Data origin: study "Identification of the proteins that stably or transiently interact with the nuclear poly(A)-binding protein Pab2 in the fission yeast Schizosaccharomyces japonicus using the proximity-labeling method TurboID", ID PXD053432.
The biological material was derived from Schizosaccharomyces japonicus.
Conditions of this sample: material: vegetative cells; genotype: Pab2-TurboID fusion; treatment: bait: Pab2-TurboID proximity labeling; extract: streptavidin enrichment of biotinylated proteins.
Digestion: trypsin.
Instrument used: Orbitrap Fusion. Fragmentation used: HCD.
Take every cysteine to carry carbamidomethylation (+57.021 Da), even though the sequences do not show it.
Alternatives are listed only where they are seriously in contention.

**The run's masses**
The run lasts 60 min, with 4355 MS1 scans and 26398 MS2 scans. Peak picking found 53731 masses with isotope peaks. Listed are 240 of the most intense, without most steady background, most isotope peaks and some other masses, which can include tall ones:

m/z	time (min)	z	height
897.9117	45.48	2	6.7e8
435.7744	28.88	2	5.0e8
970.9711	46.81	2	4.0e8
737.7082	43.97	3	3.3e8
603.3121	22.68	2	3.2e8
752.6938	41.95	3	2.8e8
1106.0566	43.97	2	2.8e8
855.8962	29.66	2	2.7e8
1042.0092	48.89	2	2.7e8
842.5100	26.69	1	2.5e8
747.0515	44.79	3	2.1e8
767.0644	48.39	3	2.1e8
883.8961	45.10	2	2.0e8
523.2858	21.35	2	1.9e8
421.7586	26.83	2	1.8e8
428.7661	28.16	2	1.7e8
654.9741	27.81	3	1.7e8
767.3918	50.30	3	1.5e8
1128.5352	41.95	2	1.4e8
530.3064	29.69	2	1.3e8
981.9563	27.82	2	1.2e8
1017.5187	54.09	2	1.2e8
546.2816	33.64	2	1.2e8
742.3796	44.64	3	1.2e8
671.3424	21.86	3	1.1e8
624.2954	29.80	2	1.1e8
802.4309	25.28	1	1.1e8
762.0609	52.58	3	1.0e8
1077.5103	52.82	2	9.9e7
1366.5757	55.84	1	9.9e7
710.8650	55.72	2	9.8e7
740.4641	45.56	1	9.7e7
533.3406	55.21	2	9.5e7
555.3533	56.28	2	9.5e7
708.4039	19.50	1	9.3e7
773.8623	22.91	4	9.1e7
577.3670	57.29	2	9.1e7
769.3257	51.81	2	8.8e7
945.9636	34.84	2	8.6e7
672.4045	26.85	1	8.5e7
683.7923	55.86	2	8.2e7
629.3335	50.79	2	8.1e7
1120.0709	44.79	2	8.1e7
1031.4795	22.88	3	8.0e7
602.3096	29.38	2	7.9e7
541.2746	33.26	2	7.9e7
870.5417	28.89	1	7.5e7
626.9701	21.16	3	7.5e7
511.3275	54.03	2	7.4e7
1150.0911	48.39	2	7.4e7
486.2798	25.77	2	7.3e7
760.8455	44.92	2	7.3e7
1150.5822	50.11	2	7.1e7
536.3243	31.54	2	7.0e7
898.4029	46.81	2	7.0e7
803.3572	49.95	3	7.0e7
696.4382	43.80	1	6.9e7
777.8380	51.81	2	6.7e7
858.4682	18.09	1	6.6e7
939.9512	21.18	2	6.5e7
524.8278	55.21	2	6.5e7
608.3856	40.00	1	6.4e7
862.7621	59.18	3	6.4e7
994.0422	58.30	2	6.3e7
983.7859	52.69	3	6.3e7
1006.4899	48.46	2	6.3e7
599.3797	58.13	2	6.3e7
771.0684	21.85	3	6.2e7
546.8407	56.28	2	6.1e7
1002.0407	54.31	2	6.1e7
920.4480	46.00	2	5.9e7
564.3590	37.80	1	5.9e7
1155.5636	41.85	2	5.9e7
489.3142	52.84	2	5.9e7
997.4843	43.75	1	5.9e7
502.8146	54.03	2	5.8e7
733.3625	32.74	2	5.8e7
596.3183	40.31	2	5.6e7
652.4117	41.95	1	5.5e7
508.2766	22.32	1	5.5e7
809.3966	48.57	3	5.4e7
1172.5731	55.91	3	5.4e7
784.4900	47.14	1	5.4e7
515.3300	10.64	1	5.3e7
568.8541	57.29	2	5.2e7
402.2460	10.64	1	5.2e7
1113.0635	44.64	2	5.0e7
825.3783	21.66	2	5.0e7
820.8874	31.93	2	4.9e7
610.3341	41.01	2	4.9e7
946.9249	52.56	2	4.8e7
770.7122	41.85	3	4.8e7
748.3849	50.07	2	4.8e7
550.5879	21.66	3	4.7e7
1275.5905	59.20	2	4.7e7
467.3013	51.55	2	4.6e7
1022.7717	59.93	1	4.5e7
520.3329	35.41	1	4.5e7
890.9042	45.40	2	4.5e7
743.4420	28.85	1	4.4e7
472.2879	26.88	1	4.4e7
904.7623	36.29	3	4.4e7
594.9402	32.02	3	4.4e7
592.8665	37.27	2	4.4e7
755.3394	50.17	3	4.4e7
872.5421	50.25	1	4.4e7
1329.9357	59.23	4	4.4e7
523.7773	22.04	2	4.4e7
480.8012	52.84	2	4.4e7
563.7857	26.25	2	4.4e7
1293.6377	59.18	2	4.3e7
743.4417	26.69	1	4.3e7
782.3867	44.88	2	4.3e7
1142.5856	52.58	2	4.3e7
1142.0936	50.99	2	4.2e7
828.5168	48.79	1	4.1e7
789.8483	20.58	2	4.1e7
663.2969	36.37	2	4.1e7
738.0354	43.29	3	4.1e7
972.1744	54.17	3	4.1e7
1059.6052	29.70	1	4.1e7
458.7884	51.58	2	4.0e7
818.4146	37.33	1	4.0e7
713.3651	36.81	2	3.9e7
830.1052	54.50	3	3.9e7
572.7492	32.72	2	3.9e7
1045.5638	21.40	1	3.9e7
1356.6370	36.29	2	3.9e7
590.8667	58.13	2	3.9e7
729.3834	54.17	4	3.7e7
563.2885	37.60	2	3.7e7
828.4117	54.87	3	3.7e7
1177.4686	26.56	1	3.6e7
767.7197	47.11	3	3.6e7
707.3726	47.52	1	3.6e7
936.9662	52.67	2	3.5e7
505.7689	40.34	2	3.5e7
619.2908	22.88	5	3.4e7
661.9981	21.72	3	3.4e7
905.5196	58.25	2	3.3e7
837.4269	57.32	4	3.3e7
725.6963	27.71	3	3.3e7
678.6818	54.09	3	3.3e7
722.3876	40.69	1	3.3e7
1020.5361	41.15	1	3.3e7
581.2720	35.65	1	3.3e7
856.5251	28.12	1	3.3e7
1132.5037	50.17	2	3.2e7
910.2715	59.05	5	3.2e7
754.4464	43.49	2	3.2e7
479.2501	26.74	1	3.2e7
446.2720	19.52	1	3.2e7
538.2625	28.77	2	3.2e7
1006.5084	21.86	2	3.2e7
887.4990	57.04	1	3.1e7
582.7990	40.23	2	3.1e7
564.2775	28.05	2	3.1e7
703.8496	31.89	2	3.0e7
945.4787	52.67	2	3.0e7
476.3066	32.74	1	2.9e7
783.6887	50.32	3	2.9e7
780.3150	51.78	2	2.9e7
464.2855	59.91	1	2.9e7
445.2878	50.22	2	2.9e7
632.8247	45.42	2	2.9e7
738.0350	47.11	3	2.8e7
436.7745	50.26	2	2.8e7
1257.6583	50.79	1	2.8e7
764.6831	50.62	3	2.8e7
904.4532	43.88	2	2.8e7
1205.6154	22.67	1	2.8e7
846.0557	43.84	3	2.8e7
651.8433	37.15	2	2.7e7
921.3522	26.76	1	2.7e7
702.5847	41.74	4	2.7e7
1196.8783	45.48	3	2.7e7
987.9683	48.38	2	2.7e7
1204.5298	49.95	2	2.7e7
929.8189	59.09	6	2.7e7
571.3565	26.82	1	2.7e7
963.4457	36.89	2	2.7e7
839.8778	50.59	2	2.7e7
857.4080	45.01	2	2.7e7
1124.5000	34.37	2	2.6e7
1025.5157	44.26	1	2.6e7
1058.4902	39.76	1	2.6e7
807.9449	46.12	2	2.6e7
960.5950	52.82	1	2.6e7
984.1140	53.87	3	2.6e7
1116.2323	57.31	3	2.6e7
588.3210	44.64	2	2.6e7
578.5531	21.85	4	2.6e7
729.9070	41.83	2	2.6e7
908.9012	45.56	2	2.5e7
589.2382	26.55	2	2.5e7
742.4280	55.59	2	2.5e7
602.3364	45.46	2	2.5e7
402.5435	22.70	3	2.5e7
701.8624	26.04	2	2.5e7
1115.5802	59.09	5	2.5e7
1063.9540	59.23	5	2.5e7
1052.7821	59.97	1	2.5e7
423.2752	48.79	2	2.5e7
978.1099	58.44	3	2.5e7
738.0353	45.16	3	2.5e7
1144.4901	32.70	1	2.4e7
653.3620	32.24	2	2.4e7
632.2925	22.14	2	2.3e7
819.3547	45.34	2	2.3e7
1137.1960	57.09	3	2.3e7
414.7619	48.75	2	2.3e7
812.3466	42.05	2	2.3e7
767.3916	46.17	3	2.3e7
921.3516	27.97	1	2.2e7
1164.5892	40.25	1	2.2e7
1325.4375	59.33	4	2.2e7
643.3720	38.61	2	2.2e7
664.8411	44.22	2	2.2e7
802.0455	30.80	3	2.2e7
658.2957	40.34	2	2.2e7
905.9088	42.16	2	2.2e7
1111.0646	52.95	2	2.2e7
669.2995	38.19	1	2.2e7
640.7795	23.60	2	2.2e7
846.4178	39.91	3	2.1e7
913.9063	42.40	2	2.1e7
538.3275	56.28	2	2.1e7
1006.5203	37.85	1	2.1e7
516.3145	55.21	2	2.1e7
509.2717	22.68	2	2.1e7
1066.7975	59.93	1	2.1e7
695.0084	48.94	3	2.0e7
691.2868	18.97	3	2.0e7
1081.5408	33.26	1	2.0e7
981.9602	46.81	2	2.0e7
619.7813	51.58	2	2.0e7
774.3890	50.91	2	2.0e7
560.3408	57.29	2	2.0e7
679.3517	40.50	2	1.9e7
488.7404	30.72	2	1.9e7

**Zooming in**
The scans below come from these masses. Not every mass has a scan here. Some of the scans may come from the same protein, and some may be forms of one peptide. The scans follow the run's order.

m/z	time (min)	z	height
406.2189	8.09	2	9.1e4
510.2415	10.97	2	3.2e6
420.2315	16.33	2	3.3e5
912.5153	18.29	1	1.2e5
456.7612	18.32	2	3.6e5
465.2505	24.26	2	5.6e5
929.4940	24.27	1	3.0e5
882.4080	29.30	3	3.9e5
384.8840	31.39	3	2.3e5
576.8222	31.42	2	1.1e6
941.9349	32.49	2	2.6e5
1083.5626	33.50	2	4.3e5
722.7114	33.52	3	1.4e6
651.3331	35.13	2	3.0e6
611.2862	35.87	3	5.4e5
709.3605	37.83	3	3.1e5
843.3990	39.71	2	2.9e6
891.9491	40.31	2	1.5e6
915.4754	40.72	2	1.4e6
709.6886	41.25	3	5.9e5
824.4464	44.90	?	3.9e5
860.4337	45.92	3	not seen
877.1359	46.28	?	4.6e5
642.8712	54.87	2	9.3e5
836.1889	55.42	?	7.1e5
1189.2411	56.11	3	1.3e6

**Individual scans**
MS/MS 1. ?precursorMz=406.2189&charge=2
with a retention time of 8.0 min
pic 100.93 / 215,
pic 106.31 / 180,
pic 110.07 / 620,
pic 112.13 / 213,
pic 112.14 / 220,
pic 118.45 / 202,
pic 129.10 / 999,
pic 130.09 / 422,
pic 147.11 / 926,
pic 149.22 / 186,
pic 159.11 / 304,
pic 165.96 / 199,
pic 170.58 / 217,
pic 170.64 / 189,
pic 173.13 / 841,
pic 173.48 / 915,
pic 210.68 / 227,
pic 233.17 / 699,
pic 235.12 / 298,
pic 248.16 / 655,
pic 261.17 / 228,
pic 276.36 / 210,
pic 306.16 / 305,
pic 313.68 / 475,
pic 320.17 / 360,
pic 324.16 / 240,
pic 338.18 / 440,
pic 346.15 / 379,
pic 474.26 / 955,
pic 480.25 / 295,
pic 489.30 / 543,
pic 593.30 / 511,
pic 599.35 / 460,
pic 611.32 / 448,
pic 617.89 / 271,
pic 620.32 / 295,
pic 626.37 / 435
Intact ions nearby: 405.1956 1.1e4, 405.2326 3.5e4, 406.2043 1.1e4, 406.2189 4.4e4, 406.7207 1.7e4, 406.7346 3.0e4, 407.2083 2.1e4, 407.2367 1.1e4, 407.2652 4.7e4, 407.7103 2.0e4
Peaks accounted for: y1 +K 147.11; y2 +T 248.16; y4 +PE 474.26; y5 +H 611.32; y5++ 306.16; b3 +SIH 338.18; y1-H2O 129.10; y1-NH3 130.09; y5-H2O 593.30; b3-H2O 320.17; b6-H2O++ 324.16; a2 173.13; HP internal 235.12; Imm-H 110.07
Sequence: SIHPETK
Certainty: 0.65

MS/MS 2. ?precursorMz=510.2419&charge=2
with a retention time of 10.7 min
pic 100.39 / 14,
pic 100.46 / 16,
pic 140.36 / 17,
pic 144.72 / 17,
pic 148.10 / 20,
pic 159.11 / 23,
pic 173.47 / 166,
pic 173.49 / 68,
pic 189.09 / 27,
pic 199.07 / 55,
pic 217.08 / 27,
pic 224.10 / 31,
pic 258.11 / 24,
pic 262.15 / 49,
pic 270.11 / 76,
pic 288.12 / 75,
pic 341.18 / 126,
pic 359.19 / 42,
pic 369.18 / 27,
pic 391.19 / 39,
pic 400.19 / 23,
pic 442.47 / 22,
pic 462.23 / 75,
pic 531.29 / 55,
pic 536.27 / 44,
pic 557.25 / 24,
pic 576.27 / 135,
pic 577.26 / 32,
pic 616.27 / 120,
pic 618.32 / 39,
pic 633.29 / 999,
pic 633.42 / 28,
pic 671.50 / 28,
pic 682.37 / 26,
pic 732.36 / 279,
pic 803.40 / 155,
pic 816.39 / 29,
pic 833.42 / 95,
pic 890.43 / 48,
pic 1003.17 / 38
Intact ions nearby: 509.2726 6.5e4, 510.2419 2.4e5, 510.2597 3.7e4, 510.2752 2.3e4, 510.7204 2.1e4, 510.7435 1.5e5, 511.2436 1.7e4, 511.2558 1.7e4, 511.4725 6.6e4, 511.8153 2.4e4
Peaks accounted for: nothing assigned
Sequence: none found

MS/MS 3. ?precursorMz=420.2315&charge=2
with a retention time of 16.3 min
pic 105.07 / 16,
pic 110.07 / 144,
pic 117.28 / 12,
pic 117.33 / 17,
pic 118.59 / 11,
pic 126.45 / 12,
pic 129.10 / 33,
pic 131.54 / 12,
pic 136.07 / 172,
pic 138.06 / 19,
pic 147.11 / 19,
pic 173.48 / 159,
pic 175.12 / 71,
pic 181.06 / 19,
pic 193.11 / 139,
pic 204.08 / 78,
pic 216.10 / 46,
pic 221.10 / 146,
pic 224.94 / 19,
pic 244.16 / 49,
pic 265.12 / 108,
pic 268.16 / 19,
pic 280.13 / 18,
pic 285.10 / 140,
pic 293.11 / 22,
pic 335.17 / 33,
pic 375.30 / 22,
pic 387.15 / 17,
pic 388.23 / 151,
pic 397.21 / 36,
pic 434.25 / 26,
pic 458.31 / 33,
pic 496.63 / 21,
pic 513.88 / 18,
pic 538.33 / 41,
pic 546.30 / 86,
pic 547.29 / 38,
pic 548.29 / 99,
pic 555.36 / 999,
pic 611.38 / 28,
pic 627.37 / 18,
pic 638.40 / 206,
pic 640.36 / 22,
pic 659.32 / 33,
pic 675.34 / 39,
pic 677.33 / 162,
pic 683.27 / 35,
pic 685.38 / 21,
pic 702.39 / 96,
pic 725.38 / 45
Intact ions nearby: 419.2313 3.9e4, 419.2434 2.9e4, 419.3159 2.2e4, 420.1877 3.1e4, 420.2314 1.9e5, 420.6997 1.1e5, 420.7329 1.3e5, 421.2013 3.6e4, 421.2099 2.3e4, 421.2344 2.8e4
Peaks accounted for: y1 +R 175.12; y4 +GLI 458.31; y5 +P 555.36; y6 +M(+15.99) 702.39; b2 +HM(+15.99) 285.10; y5-NH3 538.33; y6-CH4SO 638.40; b2-CH4SO 221.10; precursor-CH4SO++ 388.23; PGL internal 268.16; Imm-H 110.07
Sequence: HM(+15.99)PGLIR
Certainty: 0.98

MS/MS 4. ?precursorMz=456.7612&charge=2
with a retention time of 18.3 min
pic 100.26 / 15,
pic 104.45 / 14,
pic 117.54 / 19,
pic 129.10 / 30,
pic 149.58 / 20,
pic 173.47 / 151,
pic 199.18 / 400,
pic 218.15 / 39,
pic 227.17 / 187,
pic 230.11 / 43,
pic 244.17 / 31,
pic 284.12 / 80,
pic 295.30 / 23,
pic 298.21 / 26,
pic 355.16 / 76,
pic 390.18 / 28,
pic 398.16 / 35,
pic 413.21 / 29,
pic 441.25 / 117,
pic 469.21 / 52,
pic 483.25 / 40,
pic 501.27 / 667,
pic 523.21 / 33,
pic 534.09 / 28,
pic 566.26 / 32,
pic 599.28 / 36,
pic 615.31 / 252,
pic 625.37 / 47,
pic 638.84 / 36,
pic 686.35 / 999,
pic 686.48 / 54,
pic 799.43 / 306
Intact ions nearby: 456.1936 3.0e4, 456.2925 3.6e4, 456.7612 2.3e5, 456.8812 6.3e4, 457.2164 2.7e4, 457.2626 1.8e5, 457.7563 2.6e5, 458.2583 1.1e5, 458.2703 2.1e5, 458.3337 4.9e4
Peaks accounted for: y2 +AK 218.15; y5 +PGE 501.27; y6 +N 615.31; y7 +A 686.35; y8 +L 799.43; b2 +LL 227.17; b3 +A 298.21; y1-H2O 129.10; y5-H2O 483.25; a2 199.18; PGE internal 284.12; PGEA internal 355.16
Sequence: LLANPGEAK
Certainty: 0.99

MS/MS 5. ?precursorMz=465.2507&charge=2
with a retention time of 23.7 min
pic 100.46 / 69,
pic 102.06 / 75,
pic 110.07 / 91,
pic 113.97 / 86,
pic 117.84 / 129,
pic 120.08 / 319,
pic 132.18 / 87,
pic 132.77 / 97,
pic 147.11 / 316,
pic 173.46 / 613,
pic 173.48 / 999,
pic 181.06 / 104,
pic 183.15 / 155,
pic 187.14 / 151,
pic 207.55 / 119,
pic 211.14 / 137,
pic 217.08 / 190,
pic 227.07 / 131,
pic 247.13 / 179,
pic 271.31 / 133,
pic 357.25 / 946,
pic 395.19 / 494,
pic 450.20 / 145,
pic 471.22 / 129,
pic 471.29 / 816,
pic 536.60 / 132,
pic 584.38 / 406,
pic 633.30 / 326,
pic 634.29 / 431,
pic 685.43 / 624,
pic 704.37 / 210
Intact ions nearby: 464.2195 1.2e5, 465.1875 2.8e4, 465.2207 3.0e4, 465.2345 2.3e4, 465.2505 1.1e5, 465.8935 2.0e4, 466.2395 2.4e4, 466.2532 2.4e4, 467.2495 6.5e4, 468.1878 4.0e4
Peaks accounted for: y1 +K 147.11; y3 +PI 357.25; y4 +N 471.29; y5 +L 584.38; y6 +T 685.43; b2-H2O 227.07; a1 102.06; a2 217.08
Sequence: EDTLNPIK
Certainty: 0.99

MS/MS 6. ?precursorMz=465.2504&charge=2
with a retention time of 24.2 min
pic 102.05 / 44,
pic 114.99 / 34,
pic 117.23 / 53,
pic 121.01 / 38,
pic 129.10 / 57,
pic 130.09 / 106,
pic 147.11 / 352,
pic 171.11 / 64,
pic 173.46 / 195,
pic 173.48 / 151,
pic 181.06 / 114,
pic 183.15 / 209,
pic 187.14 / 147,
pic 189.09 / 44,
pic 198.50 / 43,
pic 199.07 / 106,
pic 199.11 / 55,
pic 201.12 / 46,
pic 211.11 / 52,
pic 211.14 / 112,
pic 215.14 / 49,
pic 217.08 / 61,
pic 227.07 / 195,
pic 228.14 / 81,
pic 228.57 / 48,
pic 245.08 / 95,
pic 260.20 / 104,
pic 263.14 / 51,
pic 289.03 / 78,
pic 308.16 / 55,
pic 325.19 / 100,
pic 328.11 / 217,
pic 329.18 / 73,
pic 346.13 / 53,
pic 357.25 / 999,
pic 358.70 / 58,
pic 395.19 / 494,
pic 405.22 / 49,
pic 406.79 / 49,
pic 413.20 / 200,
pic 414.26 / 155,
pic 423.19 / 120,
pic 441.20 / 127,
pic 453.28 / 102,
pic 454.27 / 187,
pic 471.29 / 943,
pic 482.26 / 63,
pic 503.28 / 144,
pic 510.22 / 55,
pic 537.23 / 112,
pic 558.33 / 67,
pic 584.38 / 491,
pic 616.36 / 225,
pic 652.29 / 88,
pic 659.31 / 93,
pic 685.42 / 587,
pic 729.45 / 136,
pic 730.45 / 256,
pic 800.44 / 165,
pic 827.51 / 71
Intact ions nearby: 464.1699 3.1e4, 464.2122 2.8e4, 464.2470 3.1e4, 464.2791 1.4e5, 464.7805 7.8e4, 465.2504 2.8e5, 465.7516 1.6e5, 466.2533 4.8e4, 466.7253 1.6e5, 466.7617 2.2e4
The same precursor as scan 5. Shared peaks include that scan's y1, y3, y4, y5 and y6.
Peaks accounted for: y1 +K 147.11; y2 +I 260.20; y3 +P 357.25; y4 +N 471.29; y5 +L 584.38; y6 +T 685.42; y7 +D 800.44; b2 +ED 245.08; b3 +T 346.13; y1-H2O 129.10; y1-NH3 130.09; y4-H2O 453.28; y4-NH3 454.27; b2-H2O 227.07; b3-H2O 328.11; b4-H2O 441.20; b6-H2O 652.29; a1 102.05; a2 217.08; PI-CO internal 183.15; TL-CO internal 187.14; PI internal 211.14; TL internal 215.14; LN internal 228.14; LNP internal 325.19; TLN internal 329.18
Sequence: EDTLNPIK
Certainty: 0.99

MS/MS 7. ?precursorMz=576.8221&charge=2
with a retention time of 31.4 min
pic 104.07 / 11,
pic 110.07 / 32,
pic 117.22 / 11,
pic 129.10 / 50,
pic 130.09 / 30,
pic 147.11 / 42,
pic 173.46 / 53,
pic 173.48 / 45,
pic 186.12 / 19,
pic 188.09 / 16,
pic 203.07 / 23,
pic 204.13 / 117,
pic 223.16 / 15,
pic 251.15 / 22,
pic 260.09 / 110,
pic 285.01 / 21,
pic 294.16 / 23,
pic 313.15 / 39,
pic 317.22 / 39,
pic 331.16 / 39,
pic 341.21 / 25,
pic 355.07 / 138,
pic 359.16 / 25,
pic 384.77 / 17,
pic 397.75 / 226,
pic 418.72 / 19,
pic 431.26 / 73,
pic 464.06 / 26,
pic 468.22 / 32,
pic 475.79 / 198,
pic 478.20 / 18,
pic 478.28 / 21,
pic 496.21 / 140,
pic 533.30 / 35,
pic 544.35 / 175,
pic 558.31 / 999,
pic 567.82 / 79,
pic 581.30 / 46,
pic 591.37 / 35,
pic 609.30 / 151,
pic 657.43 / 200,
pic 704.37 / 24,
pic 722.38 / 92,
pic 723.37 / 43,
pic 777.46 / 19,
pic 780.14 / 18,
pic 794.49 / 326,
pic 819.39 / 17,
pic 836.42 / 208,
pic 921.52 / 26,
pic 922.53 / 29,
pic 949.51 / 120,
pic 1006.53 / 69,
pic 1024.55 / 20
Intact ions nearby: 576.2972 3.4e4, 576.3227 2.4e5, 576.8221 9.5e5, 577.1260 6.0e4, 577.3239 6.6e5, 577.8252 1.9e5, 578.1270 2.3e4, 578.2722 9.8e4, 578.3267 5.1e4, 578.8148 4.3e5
Peaks accounted for: y1 +K 147.11; y2 +G 204.13; y3 +I 317.22; y4 +N 431.26; y5 +I 544.35; y6 +I 657.43; y7 +H 794.49; y7++ 397.75; y9++ +GV 475.79; y10++ +D 533.30; b2 +SD 203.07; b3 +G 260.09; b4 +V 359.16; b5 +H 496.21; b6 +I 609.30; b7 +I 722.38; b8 +N 836.42; b8++ 418.72; b9 +I 949.51; b10 +G 1006.53; y1-H2O 129.10; y1-NH3 130.09; y2-H2O 186.12; y7-NH3 777.46; b5-H2O 478.20; b7-H2O 704.37; b8-NH3 819.39; a4 331.16; a5 468.22; a6 581.30; a9 921.52; precursor-H2O++ 567.82; HI-CO internal 223.16; HI internal 251.15; GVH internal 294.16; IIN internal 341.21; HIIN internal 478.28; Imm-H 110.07; a9 isotope 922.53
Sequence: SDGVHIINIGK
Certainty: 0.99

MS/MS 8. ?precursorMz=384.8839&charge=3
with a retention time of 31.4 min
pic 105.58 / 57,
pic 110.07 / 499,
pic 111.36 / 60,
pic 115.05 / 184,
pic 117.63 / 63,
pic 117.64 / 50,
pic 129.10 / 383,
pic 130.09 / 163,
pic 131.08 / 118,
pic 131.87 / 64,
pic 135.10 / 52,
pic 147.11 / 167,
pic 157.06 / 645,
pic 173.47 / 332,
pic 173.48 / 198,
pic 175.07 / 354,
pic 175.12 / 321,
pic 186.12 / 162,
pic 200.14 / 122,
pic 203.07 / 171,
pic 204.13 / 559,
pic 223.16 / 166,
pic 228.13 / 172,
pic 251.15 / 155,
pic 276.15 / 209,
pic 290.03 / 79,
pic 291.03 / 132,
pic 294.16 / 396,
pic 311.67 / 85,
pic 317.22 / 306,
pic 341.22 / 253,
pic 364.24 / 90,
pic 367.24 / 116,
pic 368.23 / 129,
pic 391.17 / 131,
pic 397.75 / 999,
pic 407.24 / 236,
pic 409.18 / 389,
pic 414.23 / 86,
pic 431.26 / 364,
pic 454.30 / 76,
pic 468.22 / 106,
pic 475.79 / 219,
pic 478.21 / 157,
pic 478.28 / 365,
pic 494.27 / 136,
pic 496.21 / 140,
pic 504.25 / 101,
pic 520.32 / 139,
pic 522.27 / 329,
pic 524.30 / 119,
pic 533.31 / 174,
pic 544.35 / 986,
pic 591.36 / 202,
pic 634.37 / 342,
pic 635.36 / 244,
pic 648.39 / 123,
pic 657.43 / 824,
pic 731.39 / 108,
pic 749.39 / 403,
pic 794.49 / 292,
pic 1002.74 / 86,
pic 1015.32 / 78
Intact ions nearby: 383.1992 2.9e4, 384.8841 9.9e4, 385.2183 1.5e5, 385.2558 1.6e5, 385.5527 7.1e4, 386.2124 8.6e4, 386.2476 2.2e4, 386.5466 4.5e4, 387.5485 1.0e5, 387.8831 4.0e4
The same neutral mass as scan 7, at another charge and at about the same time. The peaks in common include that scan's y3, y4, y5, y6, y7, y7++, y9++ and y10++.
Peaks accounted for: y1 +K 147.11; y2 +G 204.13; y3 +I 317.22; y4 +N 431.26; y5 +I 544.35; y6 +I 657.43; y7 +H 794.49; y7++ 397.75; y9++ +GV 475.79; y10++ +D 533.31; b2 +SD 203.07; b5 +GVH 496.21; y1-H2O 129.10; y1-NH3 130.09; y2-H2O 186.12; y4-NH3 414.23; y10-H2O++ 524.30; b5-H2O 478.21; a2 175.07; a5 468.22; IN-CO internal 200.14; HI-CO internal 223.16; IN internal 228.13; HI internal 251.15; GVH internal 294.16; IIN internal 341.22; HII internal 364.24; GVHI internal 407.24; DGVH internal 409.18; IINI internal 454.30; HIIN internal 478.28; Imm-H 110.07
Sequence: SDGVHIINIGK
Certainty: 0.99

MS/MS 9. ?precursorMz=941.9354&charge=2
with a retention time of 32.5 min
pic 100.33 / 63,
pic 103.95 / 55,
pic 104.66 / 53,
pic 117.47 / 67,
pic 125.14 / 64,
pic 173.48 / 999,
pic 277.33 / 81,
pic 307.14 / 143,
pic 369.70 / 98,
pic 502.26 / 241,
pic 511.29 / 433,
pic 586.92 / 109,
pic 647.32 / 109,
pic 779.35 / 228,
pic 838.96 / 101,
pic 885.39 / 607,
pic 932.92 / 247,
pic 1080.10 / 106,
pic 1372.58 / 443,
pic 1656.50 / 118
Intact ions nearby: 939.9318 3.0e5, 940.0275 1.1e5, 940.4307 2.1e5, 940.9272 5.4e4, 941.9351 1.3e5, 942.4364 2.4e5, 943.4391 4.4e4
Peaks accounted for: y2 +CK 307.14; y12 1372.58; y14++ +GK 779.35; y16++ +PD 885.39; b5 511.29; precursor-H2O++ 932.92
Sequence: IPDGKPENSFAFSGECK
Certainty: 0.90

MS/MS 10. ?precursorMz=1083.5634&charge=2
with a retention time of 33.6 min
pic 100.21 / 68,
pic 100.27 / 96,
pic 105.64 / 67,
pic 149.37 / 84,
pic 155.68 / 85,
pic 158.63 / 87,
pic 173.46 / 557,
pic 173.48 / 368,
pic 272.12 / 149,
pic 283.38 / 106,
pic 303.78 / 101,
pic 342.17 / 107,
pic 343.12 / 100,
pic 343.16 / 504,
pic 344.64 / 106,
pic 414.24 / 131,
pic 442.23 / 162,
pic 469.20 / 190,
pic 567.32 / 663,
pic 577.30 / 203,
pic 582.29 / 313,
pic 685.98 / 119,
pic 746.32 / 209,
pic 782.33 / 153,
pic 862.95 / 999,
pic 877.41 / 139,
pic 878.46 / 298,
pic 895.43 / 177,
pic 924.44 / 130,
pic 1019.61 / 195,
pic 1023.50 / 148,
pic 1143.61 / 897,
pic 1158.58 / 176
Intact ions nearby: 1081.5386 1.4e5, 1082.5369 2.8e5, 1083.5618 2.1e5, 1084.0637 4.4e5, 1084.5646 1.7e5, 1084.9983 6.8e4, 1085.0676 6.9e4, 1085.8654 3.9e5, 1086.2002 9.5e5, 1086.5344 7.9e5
Peaks accounted for: y5 567.32; y8 +PVD 878.46; y11 +PPA 1143.61; y17++ 862.95; b3 +AAE 272.12; b4 +A 343.16; b5 +V 442.23; b11 1023.50; PAGQD internal 469.20; PPAPVD internal 577.30; PAGQDL internal 582.29
Sequence: AAEAVPAGQDLPPAPVDPSVHK
Certainty: 0.90

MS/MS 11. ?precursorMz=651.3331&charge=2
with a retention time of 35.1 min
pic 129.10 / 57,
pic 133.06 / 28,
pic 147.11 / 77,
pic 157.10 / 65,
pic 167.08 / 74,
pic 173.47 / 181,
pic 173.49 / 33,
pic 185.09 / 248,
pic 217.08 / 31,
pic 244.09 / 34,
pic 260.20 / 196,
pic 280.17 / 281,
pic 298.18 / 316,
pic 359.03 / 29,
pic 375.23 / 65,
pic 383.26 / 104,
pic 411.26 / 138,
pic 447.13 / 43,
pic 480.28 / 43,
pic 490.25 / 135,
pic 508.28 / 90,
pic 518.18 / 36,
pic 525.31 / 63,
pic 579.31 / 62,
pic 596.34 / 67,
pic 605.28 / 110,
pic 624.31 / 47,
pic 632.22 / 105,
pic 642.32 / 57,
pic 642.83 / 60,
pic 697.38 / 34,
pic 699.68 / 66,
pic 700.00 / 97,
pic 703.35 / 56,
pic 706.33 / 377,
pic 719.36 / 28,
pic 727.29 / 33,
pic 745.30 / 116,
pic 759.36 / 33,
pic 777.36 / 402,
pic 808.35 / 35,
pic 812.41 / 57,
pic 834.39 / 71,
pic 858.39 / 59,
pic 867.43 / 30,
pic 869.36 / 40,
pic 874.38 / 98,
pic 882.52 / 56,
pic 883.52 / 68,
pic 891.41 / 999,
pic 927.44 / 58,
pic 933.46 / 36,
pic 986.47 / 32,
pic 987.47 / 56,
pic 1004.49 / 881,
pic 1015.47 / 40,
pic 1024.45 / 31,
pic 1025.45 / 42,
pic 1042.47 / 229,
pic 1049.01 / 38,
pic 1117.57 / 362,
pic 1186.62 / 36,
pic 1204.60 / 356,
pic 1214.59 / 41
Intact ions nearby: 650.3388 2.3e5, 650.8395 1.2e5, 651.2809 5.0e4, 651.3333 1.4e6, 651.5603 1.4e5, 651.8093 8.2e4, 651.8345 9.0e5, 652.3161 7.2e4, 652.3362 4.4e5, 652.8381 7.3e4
Peaks accounted for: y1 +K 147.11; y2 +I 260.20; y3 +D 375.23; y4 +D 490.25; y5 +D 605.28; y6 +T 706.33; y7 +A 777.36; y8 +N 891.41; y9 +L 1004.49; y10 +I 1117.57; y11 +S 1204.60; b2 +PS 185.09; b3 +I 298.18; b4 +L 411.26; b5 +N 525.31; b6 +A 596.34; b7 +T 697.38; b8 +D 812.41; b9 +D 927.44; b10 +D 1042.47; y1-H2O 129.10; y8-NH3 874.38; y9-H2O 986.47; y9-NH3 987.47; b2-H2O 167.08; b3-H2O 280.17; b5-NH3 508.28; b6-NH3 579.31; b10-H2O 1024.45; b10-NH3 1025.45; a2 157.10; a4 383.26; precursor-H2O++ 642.32; precursor-NH3++ 642.83; TD internal 217.08; TDDD internal 447.13
Sequence: PSILNATDDDIK
Certainty: 0.99

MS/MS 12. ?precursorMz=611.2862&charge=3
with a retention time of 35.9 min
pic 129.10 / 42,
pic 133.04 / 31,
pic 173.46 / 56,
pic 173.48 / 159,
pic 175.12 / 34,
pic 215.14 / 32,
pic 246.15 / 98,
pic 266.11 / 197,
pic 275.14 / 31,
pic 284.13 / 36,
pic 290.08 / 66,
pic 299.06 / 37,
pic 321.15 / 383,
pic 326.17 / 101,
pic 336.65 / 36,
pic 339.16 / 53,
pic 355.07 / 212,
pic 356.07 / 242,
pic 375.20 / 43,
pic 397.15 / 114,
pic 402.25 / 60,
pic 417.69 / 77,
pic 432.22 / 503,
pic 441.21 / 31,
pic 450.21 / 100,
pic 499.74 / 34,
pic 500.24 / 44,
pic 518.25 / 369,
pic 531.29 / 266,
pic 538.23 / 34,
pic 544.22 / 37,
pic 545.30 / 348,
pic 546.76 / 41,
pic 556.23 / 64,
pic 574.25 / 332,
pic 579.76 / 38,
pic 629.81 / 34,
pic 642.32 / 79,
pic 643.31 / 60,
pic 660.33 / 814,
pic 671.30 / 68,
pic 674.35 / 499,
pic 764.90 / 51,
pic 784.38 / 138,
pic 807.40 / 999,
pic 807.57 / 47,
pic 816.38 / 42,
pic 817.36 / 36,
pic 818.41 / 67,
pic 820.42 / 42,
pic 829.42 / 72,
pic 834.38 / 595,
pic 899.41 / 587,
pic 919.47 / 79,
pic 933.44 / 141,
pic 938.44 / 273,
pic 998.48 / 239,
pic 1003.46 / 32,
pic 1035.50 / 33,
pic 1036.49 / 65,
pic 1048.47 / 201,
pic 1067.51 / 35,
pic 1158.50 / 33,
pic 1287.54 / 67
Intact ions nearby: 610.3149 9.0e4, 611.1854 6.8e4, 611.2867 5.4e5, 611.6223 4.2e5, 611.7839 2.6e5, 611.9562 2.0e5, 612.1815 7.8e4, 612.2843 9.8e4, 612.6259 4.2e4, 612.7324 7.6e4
Peaks accounted for: y1 +R 175.12; y2 +A 246.15; y3 +E 375.20; y4 +G 432.22; y5 +I 545.30; y6 +E 674.35; y7 +C 834.38; y7++ 417.69; y8 +V 933.44; y9 +D 1048.47; y11++ +PL 629.81; b6 574.25; b7 +P 671.30; b8 +L 784.38; b9 +D 899.41; b9++ 450.21; b10 +V 998.48; b10++ 499.74; b11 +C 1158.50; b11++ 579.76; b12 +E 1287.54; b5-H2O 441.21; b6-H2O 556.23; CE internal 290.08; DPL internal 326.17; Imm-C(cam) 133.04
Sequence: AKGDSDPLDVCEIGEAR
Certainty: 0.99

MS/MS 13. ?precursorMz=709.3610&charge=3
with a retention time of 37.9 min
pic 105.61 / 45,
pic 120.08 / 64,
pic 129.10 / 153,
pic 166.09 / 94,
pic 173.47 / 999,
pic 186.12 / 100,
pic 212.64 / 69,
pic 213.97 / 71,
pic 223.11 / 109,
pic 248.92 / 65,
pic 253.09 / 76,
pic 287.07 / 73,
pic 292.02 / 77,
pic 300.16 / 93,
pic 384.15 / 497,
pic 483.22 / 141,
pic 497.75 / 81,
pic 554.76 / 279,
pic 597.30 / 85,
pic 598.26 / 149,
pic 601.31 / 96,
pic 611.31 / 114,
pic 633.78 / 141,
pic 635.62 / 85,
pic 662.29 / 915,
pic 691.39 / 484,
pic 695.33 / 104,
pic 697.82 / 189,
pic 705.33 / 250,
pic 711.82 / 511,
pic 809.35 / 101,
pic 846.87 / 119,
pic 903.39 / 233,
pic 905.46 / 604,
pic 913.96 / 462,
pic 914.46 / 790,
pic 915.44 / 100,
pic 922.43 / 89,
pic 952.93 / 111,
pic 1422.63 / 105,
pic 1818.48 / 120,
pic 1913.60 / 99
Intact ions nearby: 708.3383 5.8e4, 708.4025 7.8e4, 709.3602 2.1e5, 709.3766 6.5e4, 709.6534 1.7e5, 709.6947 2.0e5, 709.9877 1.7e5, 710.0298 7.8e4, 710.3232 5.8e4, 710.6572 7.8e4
Peaks accounted for: y6 695.33; y8 +PL 905.46; y16++ 913.96; b3 +NGK 300.16; b10++ 554.76; b11++ +I 611.31; y1-H2O 129.10; y16++ isotope 914.46
Sequence: NGKPVSSWHDIPLYANAEK
Certainty: 0.60

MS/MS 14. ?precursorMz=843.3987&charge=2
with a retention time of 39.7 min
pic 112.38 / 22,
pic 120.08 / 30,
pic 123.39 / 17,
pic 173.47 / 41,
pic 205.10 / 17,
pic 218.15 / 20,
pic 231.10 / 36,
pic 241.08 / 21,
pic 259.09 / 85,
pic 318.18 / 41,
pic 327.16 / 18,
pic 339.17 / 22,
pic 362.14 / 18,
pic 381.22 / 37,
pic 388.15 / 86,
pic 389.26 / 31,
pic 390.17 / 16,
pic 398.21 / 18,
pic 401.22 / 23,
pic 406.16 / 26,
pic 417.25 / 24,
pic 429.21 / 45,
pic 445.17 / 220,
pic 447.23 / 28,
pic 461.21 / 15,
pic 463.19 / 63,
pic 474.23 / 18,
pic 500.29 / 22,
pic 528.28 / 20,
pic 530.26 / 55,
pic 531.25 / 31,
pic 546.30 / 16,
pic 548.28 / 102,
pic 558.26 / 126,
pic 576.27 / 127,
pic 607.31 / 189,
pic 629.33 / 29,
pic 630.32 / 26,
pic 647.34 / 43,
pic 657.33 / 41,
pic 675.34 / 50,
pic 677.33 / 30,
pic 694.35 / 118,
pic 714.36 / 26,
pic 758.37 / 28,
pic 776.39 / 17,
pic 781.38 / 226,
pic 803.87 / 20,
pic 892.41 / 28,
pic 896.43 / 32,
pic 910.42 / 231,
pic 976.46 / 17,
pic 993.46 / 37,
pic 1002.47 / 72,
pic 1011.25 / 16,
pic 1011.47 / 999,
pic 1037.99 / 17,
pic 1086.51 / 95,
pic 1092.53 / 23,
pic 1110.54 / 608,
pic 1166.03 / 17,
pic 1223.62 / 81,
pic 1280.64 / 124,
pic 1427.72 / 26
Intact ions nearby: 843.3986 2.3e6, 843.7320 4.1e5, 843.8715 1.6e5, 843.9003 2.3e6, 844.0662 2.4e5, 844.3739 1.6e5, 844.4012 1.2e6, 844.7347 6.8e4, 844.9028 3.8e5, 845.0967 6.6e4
Peaks accounted for: y2 +AK 218.15; y3 +Y 381.22; y5 +PE 607.31; y6 +S 694.35; y7 +S 781.38; y8 +E 910.42; y9 +T 1011.47; y10 +V 1110.54; y11 +L 1223.62; y12 +G 1280.64; y13 +F 1427.72; y13++ 714.36; b2 +EE 259.09; b3 +F 406.16; b4 +G 463.19; b5 +L 576.27; b6 +V 675.34; b7 +T 776.39; y8-H2O 892.41; y9-H2O 993.46; y10-H2O 1092.53; b2-H2O 241.08; b3-H2O 388.15; b4-H2O 445.17; b5-H2O 558.26; b6-H2O 657.33; b7-H2O 758.37; a2 231.10; a5 548.28; a6 647.34; FG internal 205.10; FGL internal 318.18; PEY internal 390.17; FGLV internal 417.25; EFGL internal 447.23; PEYA internal 461.21; Imm-F 120.08
Sequence: EEFGLVTESSPEYAK
Certainty: 0.99

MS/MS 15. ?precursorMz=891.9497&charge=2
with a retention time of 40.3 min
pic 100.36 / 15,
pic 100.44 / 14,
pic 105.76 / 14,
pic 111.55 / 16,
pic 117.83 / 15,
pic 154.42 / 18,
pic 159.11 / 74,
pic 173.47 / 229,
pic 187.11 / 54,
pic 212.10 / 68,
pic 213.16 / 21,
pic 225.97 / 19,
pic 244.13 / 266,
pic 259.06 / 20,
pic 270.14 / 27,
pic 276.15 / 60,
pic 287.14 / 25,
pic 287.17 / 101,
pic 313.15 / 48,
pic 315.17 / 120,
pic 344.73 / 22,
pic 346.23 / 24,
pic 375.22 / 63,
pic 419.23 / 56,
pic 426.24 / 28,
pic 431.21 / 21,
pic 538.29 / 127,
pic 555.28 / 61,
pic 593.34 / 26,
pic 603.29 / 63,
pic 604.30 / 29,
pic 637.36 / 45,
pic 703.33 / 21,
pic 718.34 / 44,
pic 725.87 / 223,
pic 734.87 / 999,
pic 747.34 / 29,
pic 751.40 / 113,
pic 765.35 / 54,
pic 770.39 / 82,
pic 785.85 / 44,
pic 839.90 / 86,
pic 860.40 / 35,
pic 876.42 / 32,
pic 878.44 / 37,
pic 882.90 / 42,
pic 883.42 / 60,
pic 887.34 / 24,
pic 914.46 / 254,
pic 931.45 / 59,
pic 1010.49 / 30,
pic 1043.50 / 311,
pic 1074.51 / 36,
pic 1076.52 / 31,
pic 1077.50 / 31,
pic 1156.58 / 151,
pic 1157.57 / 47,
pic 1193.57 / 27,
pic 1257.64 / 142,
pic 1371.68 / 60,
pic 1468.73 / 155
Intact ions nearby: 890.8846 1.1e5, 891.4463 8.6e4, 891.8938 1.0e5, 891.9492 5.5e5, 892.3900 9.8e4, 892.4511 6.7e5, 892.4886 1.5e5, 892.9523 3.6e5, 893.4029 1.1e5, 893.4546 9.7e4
Peaks accounted for: y2 +EK 276.15; y3 +V 375.22; y4 +Y 538.29; y5 +V 637.36; y6 +N 751.40; y7 +Y 914.46; y8 +E 1043.50; y9 +L 1156.58; y10 +T 1257.64; y11 +N 1371.68; y12 +P 1468.73; y12++ 734.87; y13++ +A 770.39; b2 +SV 187.11; b3 +G 244.13; b4 +A 315.17; y12-H2O++ 725.87; a2 159.11; a4 287.17; PN internal 212.10; PNT internal 313.15; PNTLE internal 555.28; PNTLEY internal 718.34
Sequence: SVGAPNTLEYNVYVEK
Certainty: 0.99

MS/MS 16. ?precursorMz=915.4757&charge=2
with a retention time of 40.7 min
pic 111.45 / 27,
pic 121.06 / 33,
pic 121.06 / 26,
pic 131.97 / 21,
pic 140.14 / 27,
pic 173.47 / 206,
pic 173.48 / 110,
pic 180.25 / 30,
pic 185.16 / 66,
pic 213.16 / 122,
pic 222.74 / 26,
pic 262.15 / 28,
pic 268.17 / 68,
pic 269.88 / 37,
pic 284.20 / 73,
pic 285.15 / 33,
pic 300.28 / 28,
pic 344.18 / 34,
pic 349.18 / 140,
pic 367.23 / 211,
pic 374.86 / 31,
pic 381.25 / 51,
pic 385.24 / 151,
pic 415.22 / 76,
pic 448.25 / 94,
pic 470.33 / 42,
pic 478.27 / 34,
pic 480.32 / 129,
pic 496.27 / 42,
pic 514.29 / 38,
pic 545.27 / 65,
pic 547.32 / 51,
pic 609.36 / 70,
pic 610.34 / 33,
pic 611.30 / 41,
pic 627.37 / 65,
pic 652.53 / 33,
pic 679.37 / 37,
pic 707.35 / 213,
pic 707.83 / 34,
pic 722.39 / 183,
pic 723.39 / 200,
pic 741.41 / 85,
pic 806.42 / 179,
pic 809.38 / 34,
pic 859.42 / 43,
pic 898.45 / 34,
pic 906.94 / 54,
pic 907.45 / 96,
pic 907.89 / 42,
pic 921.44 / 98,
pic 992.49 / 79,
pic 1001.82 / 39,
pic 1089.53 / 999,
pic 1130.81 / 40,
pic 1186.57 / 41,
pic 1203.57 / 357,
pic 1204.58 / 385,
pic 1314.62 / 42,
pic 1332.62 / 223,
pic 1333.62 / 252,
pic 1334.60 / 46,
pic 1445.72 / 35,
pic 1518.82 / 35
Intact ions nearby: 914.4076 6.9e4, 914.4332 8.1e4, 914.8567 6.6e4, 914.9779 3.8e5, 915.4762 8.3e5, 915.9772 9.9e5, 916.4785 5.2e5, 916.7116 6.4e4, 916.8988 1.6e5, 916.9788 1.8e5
Peaks accounted for: y2 +SR 262.15; y3 +S 349.18; y4 +V 448.25; y5 +V 547.32; y6 +C 707.35; y7 +V 806.42; y8 +D 921.44; y9 +A 992.49; y10 +P 1089.53; y10++ 545.27; y11 +N 1203.57; y12 +E 1332.62; y13 +I 1445.72; b2 +VI 213.16; b3 +A 284.20; b4 +T 385.24; b6 +IE 627.37; b7 +N 741.41; y12-H2O 1314.62; b4-H2O 367.23; b5-H2O 480.32; b6-H2O 609.36; a2 185.16; TIE internal 344.18; ATIE internal 415.22; y11 isotope 1204.58; y12 isotope 1333.62
Sequence: VIATIENPADVCVVSSR
Certainty: 0.99

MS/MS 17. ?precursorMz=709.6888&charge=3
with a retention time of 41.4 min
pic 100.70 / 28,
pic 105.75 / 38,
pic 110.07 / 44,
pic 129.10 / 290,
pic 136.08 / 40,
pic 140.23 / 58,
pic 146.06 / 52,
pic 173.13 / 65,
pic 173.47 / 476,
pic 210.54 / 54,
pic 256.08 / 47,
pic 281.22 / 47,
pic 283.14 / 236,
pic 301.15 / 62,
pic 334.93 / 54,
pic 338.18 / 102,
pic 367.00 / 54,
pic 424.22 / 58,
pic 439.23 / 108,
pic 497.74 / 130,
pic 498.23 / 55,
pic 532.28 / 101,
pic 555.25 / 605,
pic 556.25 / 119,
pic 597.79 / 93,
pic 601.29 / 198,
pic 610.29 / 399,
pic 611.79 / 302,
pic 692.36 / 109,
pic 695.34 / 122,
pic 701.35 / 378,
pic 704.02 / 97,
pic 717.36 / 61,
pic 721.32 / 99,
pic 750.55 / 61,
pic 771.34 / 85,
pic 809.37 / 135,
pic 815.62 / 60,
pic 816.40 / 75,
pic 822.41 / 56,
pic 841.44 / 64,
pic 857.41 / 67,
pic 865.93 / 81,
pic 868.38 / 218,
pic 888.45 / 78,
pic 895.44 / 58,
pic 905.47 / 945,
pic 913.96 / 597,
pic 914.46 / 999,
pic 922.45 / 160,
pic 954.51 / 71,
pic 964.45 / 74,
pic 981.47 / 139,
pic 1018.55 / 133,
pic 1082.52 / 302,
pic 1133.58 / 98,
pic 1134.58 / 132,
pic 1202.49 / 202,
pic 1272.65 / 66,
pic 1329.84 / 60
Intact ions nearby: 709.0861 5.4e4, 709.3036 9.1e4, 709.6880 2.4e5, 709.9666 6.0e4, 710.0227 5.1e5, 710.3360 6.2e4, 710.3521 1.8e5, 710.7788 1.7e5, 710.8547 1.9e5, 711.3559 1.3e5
Peaks accounted for: y5 532.28; y6 +Y 695.34; y8 +PL 905.47; y9 +I 1018.55; y10 +D 1133.58; y16++ 913.96; b3 +N(+0.98)GK 301.15; b8 857.41; b9++ +H 497.74; b10++ +D 555.25; b11++ +I 611.79; y1-H2O 129.10; y8-NH3 888.45; b3-H2O 283.14; Imm-H 110.07; Imm-Y 136.08; y16++ isotope 914.46; y10 isotope 1134.58
Sequence: N(+0.98)GKPVSSWHDIPLYANAEK
Certainty: 0.85

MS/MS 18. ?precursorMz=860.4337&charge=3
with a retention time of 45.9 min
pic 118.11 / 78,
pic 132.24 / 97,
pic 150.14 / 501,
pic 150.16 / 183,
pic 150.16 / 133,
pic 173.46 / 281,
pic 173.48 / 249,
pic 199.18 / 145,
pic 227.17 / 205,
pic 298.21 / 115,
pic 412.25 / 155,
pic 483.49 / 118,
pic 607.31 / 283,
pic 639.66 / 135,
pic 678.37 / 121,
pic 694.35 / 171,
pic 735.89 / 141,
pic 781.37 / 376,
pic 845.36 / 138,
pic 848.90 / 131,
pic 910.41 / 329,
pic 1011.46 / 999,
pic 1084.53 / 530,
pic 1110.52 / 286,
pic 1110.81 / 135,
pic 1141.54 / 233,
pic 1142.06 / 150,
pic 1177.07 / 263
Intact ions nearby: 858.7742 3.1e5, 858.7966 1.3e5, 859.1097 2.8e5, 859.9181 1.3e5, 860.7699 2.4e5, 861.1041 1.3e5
Relative to scan 14, the neutral mass is about 893.50 Da heavier. Recurring here: that scan's y5, y6, y7, y8, y9 and y10.
Peaks accounted for: y5 607.31; y6 +S 694.35; y7 +S 781.37; y8 +E 910.41; y9 +T 1011.46; y10 +V 1110.52; y20++ 1084.53; y21++ +N 1141.54; y22++ +A 1177.07; b2 +LL 227.17; b3 +A 298.21; b4 +N 412.25; a2 199.18
Sequence: LLANPGEAKEEFGLVTESSPEYAK
Certainty: 0.90

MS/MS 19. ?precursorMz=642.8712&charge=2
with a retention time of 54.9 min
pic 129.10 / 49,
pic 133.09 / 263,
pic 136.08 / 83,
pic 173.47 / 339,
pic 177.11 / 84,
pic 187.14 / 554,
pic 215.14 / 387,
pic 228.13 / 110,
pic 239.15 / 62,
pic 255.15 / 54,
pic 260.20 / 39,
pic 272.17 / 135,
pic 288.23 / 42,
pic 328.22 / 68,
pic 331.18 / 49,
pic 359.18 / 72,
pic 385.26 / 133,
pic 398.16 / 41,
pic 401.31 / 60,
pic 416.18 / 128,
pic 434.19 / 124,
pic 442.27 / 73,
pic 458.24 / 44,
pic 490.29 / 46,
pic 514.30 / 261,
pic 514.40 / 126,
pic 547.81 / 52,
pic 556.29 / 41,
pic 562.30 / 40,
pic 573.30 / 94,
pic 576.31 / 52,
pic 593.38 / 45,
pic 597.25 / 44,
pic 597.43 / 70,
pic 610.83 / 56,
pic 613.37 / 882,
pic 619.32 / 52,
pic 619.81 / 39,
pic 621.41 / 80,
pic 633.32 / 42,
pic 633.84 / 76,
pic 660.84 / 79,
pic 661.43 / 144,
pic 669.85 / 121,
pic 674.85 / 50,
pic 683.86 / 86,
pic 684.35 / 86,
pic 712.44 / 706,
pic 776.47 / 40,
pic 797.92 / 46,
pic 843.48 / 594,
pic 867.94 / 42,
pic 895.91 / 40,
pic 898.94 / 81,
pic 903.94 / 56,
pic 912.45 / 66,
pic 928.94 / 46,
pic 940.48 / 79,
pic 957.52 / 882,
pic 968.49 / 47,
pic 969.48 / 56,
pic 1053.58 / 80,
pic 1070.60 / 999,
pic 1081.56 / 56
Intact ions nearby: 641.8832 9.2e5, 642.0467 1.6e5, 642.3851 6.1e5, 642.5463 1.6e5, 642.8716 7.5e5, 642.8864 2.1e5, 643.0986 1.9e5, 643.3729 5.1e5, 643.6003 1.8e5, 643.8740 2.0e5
Peaks accounted for: y2 +PR 272.17; y3 +I 385.26; y4 +E 514.30; y5 +V 613.37; y6 +V 712.44; y7 +M 843.48; y8 +N 957.52; y9 +L 1070.60; b2 +TI 215.14; b3 +L 328.22; b4 +N 442.27; b5 +M 573.30; y2-NH3 255.15; y8-NH3 940.48; y9-NH3 1053.58; a2 187.14; LN internal 228.13; LNM internal 359.18; LNMV internal 458.24
Sequence: TILNMVVEIPR
Certainty: 0.99

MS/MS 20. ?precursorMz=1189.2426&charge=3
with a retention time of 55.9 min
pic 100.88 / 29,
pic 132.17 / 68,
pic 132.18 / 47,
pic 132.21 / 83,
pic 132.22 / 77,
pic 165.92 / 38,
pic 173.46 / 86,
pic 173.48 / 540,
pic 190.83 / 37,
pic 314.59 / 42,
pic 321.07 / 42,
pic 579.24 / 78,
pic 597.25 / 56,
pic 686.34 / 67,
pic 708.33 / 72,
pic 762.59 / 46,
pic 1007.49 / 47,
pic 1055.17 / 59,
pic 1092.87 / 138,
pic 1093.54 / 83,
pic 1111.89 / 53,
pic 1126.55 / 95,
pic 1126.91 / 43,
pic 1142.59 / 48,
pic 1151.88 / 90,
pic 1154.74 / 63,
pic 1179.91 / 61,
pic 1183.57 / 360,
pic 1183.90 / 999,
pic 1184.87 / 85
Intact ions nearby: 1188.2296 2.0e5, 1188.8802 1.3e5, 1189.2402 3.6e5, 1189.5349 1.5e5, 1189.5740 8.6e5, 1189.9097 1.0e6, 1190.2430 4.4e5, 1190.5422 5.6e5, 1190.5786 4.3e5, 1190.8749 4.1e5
Peaks accounted for: nothing assigned
Sequence: no confident match

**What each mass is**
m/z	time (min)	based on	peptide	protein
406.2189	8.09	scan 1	SIHPETK (uncertain)	ipp1, if the peptide is right
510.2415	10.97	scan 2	not assigned	-
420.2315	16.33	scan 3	HM(+15.99)PGLIR	ipp1
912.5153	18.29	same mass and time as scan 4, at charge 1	LLANPGEAK	ipp1
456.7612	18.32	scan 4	LLANPGEAK	ipp1
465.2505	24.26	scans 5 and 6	EDTLNPIK	ipp1
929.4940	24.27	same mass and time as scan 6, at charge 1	EDTLNPIK	ipp1
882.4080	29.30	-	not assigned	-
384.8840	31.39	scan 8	SDGVHIINIGK	rps0a
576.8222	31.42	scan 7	SDGVHIINIGK	rps0a
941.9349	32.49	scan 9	IPDGKPENSFAFSGECK	ipp1
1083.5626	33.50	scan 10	AAEAVPAGQDLPPAPVDPSVHK	ipp1
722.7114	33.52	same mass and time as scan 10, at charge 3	AAEAVPAGQDLPPAPVDPSVHK	ipp1
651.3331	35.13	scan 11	PSILNATDDDIK	rps0a
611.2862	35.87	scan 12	AKGDSDPLDVCEIGEAR	ipp1
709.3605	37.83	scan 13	NGKPVSSWHDIPLYANAEK (uncertain)	ipp1, if the peptide is right
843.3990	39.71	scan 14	EEFGLVTESSPEYAK	ipp1
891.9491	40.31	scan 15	SVGAPNTLEYNVYVEK	ipp1
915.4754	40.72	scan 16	VIATIENPADVCVVSSR	rps0a
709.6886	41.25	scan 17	N(+0.98)GKPVSSWHDIPLYANAEK	ipp1
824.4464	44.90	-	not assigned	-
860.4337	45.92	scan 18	LLANPGEAKEEFGLVTESSPEYAK	ipp1
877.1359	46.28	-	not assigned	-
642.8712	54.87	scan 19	TILNMVVEIPR	ipp1
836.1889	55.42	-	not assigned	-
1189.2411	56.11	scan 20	not assigned	-

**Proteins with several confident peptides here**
- Scans 3, 4, 5, 6, 9, 10, 12, 14, 15, 17, 18 and 19: 11 peptides of Inorganic pyrophosphatase (ipp1, B6K0W1). These scans cover residues 8-53, 64-71, 114-130, 179-185, 196-212 and 231-276 of its 285 residues. Scans 1 and 13 may belong here too.
- Scans 7, 8, 11 and 16: 3 peptides of Small ribosomal subunit protein uS2A (rps0a, B6K180). These scans cover residues 7-18, 45-55 and 66-82 of its 290 residues.